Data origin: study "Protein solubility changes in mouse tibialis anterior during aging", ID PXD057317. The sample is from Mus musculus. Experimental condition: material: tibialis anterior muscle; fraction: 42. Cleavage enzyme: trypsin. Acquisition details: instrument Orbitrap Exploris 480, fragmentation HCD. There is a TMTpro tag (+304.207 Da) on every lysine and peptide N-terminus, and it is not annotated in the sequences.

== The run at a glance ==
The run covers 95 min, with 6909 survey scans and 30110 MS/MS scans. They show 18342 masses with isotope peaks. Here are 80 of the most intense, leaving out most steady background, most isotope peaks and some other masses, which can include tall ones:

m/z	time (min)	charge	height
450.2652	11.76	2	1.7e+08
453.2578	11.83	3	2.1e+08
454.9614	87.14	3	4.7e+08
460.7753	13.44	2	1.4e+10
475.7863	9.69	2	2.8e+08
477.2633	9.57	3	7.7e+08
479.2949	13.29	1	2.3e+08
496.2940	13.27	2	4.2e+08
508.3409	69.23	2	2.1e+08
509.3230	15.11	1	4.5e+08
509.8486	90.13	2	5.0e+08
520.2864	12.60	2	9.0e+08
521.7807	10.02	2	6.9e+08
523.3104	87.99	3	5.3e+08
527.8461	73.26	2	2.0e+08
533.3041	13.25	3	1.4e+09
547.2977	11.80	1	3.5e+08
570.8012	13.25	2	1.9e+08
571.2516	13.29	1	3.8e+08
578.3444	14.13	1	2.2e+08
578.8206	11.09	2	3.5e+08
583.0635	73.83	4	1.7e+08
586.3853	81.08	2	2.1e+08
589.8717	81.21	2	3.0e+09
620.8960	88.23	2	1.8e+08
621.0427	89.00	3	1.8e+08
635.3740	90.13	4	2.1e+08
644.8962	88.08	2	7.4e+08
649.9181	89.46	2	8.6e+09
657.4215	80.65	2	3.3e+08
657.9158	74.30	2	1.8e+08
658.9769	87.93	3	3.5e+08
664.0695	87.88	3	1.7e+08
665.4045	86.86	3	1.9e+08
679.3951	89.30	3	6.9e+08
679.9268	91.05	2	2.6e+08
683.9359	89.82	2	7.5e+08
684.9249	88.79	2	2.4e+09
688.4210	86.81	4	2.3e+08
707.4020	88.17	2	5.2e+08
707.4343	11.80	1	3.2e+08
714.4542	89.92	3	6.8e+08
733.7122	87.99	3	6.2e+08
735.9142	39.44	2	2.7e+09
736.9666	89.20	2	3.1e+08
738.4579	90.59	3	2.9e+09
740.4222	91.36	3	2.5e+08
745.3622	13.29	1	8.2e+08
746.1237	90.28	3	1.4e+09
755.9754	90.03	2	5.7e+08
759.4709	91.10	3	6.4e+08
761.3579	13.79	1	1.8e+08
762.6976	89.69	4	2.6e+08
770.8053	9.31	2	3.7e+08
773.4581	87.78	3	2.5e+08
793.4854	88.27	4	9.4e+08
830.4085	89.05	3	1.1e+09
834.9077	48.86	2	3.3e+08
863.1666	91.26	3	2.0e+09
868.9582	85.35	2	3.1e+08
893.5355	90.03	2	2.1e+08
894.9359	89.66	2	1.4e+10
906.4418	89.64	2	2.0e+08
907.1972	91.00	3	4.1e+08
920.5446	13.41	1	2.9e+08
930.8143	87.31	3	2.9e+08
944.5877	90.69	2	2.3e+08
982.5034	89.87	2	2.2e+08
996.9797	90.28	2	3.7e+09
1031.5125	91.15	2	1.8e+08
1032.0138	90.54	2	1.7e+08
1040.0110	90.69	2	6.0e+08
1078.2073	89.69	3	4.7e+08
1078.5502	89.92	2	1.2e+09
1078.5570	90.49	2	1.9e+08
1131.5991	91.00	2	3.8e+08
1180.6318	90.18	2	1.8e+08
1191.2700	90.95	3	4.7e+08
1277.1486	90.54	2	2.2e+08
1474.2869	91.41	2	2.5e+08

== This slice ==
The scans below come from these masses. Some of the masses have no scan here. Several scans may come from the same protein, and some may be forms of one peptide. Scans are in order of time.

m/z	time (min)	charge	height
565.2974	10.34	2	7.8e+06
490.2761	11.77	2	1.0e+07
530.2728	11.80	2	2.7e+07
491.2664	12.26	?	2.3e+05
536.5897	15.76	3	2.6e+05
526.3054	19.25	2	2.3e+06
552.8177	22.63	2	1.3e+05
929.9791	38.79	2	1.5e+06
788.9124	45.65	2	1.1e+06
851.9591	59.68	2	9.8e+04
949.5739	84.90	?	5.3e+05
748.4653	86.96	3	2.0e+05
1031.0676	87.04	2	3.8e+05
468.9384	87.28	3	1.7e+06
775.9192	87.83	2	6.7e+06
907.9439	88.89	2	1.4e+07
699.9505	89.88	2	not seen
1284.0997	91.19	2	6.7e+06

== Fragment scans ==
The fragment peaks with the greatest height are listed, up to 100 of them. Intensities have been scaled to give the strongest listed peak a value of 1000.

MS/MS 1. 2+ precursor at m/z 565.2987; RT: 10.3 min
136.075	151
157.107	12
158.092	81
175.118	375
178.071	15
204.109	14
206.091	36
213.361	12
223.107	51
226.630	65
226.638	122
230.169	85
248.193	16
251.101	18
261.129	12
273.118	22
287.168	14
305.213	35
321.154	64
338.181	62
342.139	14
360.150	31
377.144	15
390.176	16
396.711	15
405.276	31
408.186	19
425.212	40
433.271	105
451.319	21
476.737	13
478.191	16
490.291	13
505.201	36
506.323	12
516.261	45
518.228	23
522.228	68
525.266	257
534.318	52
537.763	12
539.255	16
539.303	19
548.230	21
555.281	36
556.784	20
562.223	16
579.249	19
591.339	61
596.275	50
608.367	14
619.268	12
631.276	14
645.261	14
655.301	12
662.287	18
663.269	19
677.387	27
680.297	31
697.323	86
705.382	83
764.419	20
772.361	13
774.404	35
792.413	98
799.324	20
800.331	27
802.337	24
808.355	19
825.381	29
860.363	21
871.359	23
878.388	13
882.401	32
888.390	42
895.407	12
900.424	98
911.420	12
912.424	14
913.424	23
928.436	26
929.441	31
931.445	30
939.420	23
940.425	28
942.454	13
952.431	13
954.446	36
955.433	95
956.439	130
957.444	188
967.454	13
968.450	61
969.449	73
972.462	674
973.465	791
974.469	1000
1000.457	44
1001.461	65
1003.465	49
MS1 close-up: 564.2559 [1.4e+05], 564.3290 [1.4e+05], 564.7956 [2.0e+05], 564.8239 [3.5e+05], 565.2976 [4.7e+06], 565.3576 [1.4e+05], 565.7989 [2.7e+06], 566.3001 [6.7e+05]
Peptide: QTGNSYR, 99%
What each peak is: y1 (175.118), imm Y (136.075), b1 (433.271), b5 (792.413), y6 (697.323), b4 (705.382), y1-NH3 (158.092), y4-NH3 (522.228), y2-NH3 (321.154), y2 (338.181), b3 (591.339), b2 (534.318), y5 (596.275), y3 (425.212), intact tag (305.213), b5-H2O (774.404), y6-NH3 (680.297), int. TGNS (360.150), a1 (405.276), a4 (677.387), int. TGN (273.118), a5 (764.419), precursor-NH3++ (556.784), y3-NH3 (408.186), y5-NH3 (579.249), y4 (539.255), y1-H2O (157.107), a2 (506.323)

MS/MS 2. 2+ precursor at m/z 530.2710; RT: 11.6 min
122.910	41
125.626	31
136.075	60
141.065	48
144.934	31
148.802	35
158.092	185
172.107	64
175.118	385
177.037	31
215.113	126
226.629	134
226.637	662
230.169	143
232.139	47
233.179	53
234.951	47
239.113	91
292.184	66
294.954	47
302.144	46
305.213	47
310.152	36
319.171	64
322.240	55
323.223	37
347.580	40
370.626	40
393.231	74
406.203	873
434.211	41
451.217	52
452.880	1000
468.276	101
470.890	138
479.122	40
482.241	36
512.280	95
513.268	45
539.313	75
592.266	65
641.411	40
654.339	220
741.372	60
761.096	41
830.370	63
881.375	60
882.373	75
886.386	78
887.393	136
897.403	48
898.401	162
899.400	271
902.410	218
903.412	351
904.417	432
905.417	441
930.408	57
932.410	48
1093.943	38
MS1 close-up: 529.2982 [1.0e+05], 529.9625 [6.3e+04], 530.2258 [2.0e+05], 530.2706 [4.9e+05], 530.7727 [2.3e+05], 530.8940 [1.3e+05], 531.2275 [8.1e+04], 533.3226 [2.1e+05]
Peptide: YADSSGR, 99%
What each peak is: y4 (406.203), y1 (175.118), b3 (654.339), y1-NH3 (158.092), y2-NH3 (215.113), b1 (468.276), b2 (539.313), y6 (592.266), y3 (319.171), b4 (741.372), imm Y (136.075), y2 (232.139), intact tag (305.213), y3-NH3 (302.144)

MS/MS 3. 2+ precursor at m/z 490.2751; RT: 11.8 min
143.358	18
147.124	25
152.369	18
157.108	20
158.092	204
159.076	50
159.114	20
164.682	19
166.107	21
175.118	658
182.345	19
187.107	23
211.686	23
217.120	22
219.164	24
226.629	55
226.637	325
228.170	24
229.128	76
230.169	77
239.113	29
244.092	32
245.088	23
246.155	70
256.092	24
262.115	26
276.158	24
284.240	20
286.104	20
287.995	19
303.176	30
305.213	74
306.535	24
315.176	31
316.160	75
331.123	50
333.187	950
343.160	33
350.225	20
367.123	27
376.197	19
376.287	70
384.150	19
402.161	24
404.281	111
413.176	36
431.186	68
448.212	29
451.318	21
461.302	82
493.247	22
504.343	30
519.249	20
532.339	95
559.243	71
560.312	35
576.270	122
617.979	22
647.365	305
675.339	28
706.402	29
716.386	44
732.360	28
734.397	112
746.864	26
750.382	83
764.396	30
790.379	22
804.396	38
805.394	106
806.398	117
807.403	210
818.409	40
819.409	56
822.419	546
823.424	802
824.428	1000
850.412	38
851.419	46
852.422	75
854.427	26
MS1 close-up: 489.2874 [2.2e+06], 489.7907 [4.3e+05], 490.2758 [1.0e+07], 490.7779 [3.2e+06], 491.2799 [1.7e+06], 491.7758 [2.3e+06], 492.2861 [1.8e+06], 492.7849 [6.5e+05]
Peptide: VGADSAR, 99%
What each peak is: y3 (333.187), y1 (175.118), b4 (647.365), y1-NH3 (158.092), y6 (576.270), b5 (734.397), b1 (404.281), b3 (532.339), b2 (461.302), y2-NH3 (229.128), y3-NH3 (316.160), intact tag (305.213), y6-NH3 (559.243), a1 (376.287), y2 (246.155), y4-NH3 (431.186), int. SA (159.076), int. GADS (331.123), b5-H2O (716.386), int. GAD (244.092), y3-H2O (315.176), a3 (504.343), a5 (706.402), y4 (448.212), y5 (519.249), y1-H2O (157.108)

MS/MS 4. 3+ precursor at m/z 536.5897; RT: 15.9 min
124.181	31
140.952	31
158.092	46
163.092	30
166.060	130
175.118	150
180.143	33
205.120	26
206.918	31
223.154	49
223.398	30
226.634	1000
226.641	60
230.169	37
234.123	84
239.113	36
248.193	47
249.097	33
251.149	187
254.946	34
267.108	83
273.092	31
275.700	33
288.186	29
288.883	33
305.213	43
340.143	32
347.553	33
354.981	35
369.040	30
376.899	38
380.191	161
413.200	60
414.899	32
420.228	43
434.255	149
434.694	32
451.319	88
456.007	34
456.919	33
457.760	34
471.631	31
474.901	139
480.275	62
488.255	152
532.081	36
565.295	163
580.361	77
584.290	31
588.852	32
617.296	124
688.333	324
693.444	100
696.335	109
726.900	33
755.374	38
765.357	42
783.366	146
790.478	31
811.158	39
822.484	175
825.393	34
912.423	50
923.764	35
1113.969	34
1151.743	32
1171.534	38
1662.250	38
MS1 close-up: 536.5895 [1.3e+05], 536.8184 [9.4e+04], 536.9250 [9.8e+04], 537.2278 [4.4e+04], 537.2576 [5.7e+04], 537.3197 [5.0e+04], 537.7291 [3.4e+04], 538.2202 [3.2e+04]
Peptide: EMMSHAEGQQR, 99%
What each peak is: y6 (688.333), b2 (565.295), y4 (488.255), y1 (175.118), b1 (434.255), b4 (783.366), y5 (617.296), b3 (696.335), y7++ (413.200), y8 (912.423), y1-NH3 (158.092), intact tag (305.213), b4-H2O (765.357), a4 (755.374), y7 (825.393)

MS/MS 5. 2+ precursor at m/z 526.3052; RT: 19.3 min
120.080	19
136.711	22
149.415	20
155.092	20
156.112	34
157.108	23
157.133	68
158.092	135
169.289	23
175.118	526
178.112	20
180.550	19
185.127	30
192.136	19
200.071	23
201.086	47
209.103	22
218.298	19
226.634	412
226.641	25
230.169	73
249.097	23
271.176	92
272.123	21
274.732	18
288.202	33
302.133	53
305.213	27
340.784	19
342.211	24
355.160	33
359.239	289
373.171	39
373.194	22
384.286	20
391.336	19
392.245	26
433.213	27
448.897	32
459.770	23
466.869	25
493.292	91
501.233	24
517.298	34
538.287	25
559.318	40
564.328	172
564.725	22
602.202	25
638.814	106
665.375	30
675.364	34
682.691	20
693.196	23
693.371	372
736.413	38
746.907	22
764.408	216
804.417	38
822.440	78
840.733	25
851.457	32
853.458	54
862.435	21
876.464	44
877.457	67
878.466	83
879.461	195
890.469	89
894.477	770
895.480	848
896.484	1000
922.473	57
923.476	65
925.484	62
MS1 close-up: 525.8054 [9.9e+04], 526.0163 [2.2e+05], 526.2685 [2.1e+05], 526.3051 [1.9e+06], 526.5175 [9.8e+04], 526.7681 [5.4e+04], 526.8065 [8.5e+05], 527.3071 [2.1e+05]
Peptide: STAEALR, 99%
What each peak is: y1 (175.118), b4 (693.371), y3 (359.239), b5 (764.408), b3 (564.328), y1-NH3 (158.092), y2-NH3 (271.176), b2 (493.292), int. TAE (302.133), y5 (559.318), int. TAEA (373.171), a5 (736.413), precursor-H2O++ (517.298), b4-H2O (675.364), y2 (288.202), a4 (665.375), intact tag (305.213), b1 (392.245), y3-NH3 (342.211), y1-H2O (157.108), int. AEA (272.123)

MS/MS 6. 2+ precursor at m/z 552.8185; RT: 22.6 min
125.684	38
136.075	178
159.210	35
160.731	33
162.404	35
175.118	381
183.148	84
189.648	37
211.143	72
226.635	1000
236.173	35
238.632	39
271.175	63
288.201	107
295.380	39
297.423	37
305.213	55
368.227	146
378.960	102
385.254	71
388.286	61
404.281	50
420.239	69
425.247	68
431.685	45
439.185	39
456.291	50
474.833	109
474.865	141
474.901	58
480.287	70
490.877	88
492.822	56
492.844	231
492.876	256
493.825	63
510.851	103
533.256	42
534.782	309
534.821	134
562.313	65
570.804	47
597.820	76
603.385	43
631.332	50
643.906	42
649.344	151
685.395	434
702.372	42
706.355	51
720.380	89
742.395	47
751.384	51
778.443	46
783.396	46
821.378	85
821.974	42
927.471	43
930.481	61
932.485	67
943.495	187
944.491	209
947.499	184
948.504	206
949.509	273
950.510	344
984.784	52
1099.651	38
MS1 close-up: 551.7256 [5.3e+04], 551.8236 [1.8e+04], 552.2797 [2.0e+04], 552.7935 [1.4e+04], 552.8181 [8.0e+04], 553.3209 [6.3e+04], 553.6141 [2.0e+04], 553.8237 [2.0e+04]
Peptide: DAASAPLR, 99%
What each peak is: y7 (685.395), y1 (175.118), b4 (649.344), y3-NH3 (368.227), y2 (288.201), b5 (720.380), y3 (385.254), b1 (420.239), b3 (562.313), y2-NH3 (271.175), intact tag (305.213), b4-H2O (631.332), y4 (456.291), b5-H2O (702.372)

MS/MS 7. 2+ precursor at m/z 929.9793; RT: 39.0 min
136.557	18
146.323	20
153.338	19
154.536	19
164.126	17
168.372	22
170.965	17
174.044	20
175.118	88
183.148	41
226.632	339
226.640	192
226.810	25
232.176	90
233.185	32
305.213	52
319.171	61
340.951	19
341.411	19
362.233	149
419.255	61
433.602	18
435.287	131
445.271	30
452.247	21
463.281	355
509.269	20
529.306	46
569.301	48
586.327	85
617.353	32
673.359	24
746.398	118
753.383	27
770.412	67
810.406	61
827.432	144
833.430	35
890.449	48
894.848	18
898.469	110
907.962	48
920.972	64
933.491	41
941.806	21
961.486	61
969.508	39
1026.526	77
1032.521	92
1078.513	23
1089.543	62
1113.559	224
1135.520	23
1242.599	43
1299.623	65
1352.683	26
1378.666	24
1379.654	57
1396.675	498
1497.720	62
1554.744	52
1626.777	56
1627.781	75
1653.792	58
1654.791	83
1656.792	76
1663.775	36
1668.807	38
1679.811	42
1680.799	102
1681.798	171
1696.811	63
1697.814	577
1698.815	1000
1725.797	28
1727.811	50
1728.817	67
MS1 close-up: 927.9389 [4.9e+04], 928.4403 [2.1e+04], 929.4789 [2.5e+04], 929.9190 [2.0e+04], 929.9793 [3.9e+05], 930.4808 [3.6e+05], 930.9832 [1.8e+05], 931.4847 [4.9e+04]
Peptide: GTPGESGAAGPSGPIGSR, 99%
What each peak is: y16 (1396.675), b2 (463.281), y13 (1113.559), b1 (362.233), y9 (827.432), a2 (435.287), b5 (746.398), y10 (898.469), b9 (1032.521), y1 (175.118), y6 (586.327), y12 (1026.526), y8 (770.412), y15 (1299.623), precursor-H2O++ (920.972), y17 (1497.720), b10 (1089.543), y9-NH3 (810.406), y3 (319.171), b8 (961.486), y16-NH3 (1379.654), intact tag (305.213), b7 (890.449), y6-NH3 (569.301), y5 (529.306), y14 (1242.599), a8 (933.491), y11 (969.508), b6 (833.430), b4 (617.353), b2-H2O (445.271), y8-NH3 (753.383), y16-H2O (1378.666), y7 (673.359), int. PSGPI (452.247), int. PSGPIG (509.269)

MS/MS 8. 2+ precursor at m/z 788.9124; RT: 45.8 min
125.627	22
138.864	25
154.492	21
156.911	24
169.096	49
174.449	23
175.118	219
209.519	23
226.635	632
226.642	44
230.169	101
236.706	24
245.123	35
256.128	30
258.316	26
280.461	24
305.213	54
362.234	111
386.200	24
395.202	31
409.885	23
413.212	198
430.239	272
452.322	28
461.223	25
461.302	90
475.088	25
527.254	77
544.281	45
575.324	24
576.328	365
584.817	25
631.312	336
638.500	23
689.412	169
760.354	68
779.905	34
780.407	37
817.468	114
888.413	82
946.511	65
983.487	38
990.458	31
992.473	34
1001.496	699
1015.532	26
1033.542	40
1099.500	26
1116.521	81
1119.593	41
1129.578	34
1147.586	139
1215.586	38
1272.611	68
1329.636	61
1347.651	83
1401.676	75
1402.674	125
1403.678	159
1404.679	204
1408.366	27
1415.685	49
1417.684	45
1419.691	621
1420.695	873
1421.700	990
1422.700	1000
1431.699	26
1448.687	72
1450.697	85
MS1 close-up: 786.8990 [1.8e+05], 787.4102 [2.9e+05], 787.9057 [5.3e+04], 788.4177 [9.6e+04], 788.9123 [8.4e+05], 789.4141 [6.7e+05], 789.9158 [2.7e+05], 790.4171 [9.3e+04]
Peptide: GVDLQESNPASR, 99%
What each peak is: y9 (1001.496), b3 (576.328), y6 (631.312), y4 (430.239), y1 (175.118), y4-NH3 (413.212), b4 (689.412), b8 (1147.586), b5 (817.468), b1 (362.234), b2 (461.302), y8 (888.413), y10 (1116.521), y5-NH3 (527.254), y7 (760.354), b6 (946.511), intact tag (305.213), y5 (544.281), a8 (1119.593), b7 (1033.542), y11 (1215.586), y9-H2O (983.487), precursor-H2O++ 13C (780.407), y2-NH3 (245.123), b8-H2O (1129.578), precursor-H2O++ (779.905), int. PAS (256.128), y10-NH3 (1099.500), b7-H2O (1015.532)

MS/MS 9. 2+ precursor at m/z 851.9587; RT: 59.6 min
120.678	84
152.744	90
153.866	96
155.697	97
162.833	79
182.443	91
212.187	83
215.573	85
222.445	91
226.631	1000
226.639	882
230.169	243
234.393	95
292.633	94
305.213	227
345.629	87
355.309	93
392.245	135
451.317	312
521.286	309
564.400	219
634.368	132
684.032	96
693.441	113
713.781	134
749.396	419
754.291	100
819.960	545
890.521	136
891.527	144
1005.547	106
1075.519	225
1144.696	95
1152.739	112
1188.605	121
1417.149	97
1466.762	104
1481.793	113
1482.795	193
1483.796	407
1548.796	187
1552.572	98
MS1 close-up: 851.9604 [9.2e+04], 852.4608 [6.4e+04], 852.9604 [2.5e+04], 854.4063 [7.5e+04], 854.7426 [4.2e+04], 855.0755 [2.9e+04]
Peptide: SEIDM(+15.99)NEIK, 98%
What each peak is: precursor-CH4SO++ (819.960), b4 (749.396), y1 (451.317), b2 (521.286), intact tag (305.213), b7-CH4SO (1075.519), y2 (564.400), y5-CH4SO 13C (891.527), y5-CH4SO (890.521), b1 (392.245), b3 (634.368), b8-CH4SO (1188.605), y3 (693.441), y6-CH4SO (1005.547)

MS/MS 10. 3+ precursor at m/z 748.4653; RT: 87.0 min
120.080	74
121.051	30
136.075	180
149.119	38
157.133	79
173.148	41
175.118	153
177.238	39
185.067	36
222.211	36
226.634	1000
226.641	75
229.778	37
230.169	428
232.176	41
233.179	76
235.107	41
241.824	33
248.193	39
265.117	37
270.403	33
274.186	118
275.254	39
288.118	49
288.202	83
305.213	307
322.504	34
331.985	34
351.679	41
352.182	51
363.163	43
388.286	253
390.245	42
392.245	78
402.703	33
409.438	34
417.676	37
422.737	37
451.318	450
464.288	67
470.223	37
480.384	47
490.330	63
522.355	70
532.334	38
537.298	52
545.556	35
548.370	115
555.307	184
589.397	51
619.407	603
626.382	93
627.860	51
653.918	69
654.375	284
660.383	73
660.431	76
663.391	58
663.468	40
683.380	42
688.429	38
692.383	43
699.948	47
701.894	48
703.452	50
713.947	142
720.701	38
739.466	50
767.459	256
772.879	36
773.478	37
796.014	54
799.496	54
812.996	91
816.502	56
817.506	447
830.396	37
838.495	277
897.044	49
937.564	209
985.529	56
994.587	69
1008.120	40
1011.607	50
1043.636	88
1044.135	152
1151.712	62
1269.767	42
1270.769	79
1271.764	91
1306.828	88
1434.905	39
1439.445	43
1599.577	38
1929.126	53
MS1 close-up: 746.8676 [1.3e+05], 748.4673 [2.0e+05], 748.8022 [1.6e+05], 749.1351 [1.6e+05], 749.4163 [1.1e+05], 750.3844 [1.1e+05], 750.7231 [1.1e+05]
Peptide: SYVLAVGKPTPAK, 99%
What each peak is: y3 (619.407), y1 (451.318), y5 (817.506), intact tag (305.213), b3 (654.375), b5 (838.495), b4 (767.459), b6 (937.564), b2 (555.307), imm Y (136.075), b8++ (713.947), a3 (626.382), b10++ (812.996), y7 (1306.828), b1 (392.245), int. AVGK (660.431), y2 (522.355), y7++ (653.918), b7 (994.587), y5-H2O (799.496), b2-H2O (537.298), int. VGK (589.397), a4 (739.466), y8++ (703.452), b12++ (897.044), int. GKPT (688.429)

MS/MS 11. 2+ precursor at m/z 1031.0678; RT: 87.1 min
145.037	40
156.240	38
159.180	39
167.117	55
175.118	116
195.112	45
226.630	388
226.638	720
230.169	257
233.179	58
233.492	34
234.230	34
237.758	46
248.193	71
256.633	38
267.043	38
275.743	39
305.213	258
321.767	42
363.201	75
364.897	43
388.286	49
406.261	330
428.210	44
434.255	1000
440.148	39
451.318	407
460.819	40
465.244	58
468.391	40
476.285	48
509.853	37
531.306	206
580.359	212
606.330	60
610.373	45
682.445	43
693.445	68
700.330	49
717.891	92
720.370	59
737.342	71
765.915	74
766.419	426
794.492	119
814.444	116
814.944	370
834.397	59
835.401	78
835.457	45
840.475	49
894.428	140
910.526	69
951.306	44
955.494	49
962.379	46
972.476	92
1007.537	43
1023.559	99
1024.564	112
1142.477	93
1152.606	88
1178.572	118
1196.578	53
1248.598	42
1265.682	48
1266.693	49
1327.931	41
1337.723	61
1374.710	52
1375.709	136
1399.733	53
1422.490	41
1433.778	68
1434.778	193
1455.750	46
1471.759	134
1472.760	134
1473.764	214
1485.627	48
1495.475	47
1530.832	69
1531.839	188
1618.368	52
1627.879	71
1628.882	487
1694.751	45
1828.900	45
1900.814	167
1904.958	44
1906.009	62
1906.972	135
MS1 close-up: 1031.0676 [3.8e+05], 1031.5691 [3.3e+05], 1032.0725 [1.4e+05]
Peptide: EPPPALENDTLEK, 99%
What each peak is: b1 (434.255), y1 (451.318), a1 (406.261), intact tag (305.213), y2 (580.359), b2 (531.306), y4 (794.492), y12++ (814.444), y6 13C (1024.564), y6 (1023.559), b8 (1152.606), int. PPPA (363.201), y11++ (765.915), y12 (1627.879), y11 (1530.832), y3 (693.445), y10 (1433.778), y8 13C (1266.693), int. PPPAL (476.285), y8 (1265.682), int. ALEN (428.210)

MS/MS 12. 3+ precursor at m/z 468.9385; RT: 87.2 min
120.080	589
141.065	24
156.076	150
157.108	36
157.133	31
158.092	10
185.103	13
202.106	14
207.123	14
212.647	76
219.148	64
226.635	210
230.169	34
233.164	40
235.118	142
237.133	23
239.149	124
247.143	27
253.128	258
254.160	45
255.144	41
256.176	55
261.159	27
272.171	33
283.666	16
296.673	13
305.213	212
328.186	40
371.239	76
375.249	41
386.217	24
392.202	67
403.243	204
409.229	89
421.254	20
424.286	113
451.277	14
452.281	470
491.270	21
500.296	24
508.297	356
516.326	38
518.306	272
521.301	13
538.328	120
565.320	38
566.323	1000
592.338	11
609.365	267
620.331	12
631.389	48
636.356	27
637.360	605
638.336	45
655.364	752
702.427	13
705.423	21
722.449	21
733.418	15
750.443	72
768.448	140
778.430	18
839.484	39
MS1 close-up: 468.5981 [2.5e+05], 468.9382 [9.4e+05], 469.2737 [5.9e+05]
Peptide: none found

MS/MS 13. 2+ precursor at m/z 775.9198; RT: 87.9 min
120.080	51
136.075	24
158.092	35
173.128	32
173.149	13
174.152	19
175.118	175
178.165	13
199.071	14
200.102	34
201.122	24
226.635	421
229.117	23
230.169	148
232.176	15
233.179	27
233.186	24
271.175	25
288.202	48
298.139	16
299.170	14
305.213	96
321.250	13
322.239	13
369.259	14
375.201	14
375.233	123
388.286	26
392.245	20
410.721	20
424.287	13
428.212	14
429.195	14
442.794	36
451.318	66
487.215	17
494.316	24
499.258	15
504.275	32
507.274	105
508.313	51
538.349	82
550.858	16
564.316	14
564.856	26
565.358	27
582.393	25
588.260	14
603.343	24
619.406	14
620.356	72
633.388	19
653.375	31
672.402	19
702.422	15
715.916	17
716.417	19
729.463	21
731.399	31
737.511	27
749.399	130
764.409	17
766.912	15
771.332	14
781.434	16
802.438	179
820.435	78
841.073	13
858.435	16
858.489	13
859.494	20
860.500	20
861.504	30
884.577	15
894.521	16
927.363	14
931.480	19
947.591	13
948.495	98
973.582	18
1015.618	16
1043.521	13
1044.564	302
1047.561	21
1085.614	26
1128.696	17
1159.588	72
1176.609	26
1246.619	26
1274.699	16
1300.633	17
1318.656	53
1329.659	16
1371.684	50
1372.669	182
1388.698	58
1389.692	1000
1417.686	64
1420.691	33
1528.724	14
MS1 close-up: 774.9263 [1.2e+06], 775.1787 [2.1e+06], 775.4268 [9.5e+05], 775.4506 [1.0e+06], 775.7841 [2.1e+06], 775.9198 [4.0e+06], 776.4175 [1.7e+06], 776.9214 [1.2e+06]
Peptide: SDLEAQVESLR, 99%
What each peak is: y9 (1044.564), y7 (802.438), y1 (175.118), b4 (749.399), y3 (375.233), b2 (507.274), b6 (948.495), intact tag (305.213), b5 (820.435), y10 (1159.588), b3 (620.356), y2 (288.202), y1-NH3 (158.092), y4 (504.275), y6 (731.399), b8 (1176.609), y2-NH3 (271.175), y5 (603.343), b7 (1047.561), b1 (392.245), y8 (931.480), precursor-H2O++ (766.912), int. EAQV (428.212), int. AQV (299.170), int. DLEA (429.195)

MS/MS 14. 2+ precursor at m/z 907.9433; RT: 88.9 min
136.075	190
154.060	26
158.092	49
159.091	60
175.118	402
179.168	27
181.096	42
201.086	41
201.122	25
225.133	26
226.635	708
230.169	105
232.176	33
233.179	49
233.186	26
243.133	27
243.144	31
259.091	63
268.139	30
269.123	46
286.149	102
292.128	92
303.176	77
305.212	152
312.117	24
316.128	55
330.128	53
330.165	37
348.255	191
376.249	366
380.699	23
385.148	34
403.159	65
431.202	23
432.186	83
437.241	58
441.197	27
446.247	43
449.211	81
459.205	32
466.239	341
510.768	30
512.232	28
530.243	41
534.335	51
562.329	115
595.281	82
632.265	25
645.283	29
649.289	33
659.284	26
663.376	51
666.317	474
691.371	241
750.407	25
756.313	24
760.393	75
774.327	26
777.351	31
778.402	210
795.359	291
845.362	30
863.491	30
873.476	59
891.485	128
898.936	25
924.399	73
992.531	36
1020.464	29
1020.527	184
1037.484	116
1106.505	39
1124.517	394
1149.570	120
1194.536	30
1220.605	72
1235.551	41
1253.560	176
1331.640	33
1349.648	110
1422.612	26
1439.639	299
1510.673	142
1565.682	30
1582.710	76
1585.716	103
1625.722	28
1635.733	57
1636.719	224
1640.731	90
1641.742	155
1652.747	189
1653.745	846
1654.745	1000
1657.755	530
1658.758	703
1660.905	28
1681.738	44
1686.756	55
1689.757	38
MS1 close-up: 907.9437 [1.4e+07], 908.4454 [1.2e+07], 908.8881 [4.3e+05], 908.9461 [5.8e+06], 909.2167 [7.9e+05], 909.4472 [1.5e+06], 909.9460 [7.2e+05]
Peptide: AWESLEEAEYQR, 99%
What each peak is: y5 (666.317), y1 (175.118), y9 (1124.517), b1 (376.249), y3 (466.239), y11 (1439.639), y6 (795.359), b3 (691.371), b4 (778.402), a1 (348.255), imm Y (136.075), b6 (1020.527), y10 (1253.560), intact tag (305.212), b5 (891.485), b7 (1149.570), y8 (1037.484), b2 (562.329), b9 (1349.648), y2-NH3 (286.149), int. YQ (292.128), y4 (595.281), y3-NH3 (449.211), y2 (303.176), b4-H2O (760.393), y7 (924.399), b8 (1220.605), int. WES (403.159), int. EE (259.091), imm W (159.091), b5-H2O (873.476), int. WE (316.128), int. EEA (330.128), a2 (534.335), a3 (663.376), y1-NH3 (158.092), y10-H2O (1235.551), int. EA (201.086), y9-H2O (1106.505), int. ESL (330.165), a6 (992.531), int. WES-H2O (385.148), y5-NH3 (649.289), b9-H2O (1331.640), int. ESLE (459.205), y6-H2O (777.351), a5 (863.491), y8-NH3 (1020.464), int. LE (243.133), y11-NH3 (1422.612), precursor-H2O++ (898.936), a4 (750.407), int. SL (201.122), int. EEA-H2O (312.117)

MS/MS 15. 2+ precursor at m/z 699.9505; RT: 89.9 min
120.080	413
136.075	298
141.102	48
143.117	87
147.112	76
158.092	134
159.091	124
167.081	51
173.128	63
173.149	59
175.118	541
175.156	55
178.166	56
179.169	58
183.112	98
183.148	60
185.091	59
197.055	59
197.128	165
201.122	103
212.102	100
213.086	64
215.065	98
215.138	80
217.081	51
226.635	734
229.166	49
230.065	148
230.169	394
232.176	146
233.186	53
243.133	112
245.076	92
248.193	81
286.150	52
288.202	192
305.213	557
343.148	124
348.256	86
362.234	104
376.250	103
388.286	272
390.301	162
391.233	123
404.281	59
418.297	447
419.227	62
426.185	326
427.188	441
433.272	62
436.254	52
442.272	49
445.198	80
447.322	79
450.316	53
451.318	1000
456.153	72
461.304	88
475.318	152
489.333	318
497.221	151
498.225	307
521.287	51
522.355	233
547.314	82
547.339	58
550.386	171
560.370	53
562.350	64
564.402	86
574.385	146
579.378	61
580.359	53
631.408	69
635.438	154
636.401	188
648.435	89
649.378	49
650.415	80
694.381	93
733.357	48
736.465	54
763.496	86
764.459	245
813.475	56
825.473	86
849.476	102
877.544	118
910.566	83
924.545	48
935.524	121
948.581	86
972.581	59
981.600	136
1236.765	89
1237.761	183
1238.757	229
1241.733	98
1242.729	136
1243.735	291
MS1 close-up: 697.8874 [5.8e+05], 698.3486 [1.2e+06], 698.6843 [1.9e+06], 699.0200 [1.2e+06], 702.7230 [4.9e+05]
Peptide: IAFQLAK, 99%
What each peak is: y1 (451.318), intact tag (305.213), b1 (418.297), imm F (120.080), b2 (489.333), b4 (764.459), y2 (522.355), b3 (636.401), a1 (390.301), y3 (635.438), y6 (981.600), b5 (877.544), y4 (763.496), b6 (948.581), y5 (910.566), a4 (736.465)

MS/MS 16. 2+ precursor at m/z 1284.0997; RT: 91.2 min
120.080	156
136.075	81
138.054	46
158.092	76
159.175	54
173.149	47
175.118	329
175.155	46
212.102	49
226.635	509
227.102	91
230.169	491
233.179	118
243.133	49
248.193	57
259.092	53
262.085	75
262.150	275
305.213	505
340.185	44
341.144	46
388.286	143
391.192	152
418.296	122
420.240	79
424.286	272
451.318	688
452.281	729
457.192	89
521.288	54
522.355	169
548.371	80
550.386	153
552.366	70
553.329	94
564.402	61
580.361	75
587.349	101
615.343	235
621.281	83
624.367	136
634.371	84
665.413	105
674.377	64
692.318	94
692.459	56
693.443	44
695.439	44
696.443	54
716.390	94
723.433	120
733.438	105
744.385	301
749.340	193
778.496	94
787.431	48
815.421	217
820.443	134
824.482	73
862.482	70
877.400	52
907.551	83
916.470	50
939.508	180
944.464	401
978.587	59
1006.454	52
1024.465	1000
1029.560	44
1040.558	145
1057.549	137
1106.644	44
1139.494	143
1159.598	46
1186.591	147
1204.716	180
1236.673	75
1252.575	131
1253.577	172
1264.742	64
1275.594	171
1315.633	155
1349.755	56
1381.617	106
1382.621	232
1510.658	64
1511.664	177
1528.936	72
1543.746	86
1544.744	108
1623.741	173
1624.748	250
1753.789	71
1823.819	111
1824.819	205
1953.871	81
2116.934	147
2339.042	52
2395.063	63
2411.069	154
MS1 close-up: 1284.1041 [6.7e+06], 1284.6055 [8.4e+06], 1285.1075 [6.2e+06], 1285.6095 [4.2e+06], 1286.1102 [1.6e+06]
Peptide: FYEAELEELDFQGATEESR, 99%
What each peak is: y9 (1024.465), b1 (452.281), intact tag (305.213), b5 (944.464), y1 (175.118), b3 (744.385), y2 (262.150), a1 (424.286), y14 13C (1624.748), b2 (615.343), b4 (815.421), y16 13C (1824.819), y7 (749.340), y14 (1623.741), y11 13C (1253.577), precursor-NH3++ (1275.594), imm F (120.080), b8 (1315.633), y3 (391.192), b7 (1186.591), y10 (1139.494), b6 (1057.549), y11 (1252.575), y16 (1823.819), b10 13C (1544.744), y12 (1381.617), a2 (587.349), y6 (692.318), a3 (716.390), b10 (1543.746), y5 (621.281), imm Y (136.075), y1-NH3 (158.092), y13 (1510.658), int. EE (259.092), y9-H2O (1006.454), y8 (877.400), a5 (916.470), int. EL (243.133), a4 (787.431), a6 (1029.560)

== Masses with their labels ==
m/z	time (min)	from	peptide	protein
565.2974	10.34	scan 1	QTGNSYR	Parp3
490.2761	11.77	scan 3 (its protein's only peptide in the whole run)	VGADSAR	Syngr2 (rests on one peptide)
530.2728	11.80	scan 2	YADSSGR	Sbf1
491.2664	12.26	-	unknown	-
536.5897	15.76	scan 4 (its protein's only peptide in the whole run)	EMMSHAEGQQR	Osbpl11 (rests on one peptide)
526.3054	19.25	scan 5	STAEALR	Parp3
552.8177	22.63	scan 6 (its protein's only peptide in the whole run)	DAASAPLR	Dyrk1b (rests on one peptide)
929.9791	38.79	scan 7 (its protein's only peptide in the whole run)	GTPGESGAAGPSGPIGSR	Col1a2 (rests on one peptide)
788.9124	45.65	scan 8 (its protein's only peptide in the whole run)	GVDLQESNPASR	Rab5c (rests on one peptide)
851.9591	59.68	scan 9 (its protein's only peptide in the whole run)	SEIDM(+15.99)NEIK	Anxa1 (rests on one peptide)
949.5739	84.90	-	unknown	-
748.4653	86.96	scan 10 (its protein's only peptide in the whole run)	SYVLAVGKPTPAK	Dph2 (rests on one peptide)
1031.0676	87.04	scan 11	EPPPALENDTLEK	Tacc2
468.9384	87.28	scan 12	unknown	-
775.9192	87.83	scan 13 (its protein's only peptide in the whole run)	SDLEAQVESLR	Krt34 (or a close relative), a contaminant (rests on one peptide)
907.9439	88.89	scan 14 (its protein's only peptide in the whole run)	AWESLEEAEYQR	Sptb (rests on one peptide)
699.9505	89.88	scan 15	IAFQLAK	Svil
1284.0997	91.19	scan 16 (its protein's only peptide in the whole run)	FYEAELEELDFQGATEESR	Serpinb6 (rests on one peptide)

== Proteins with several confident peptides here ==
- Scans 1 and 5: 2 peptides of Protein mono-ADP-ribosyltransferase PARP3 (Parp3, Q3ULW8). These scans cover residues 29-35 and 345-351 of its 533 residues.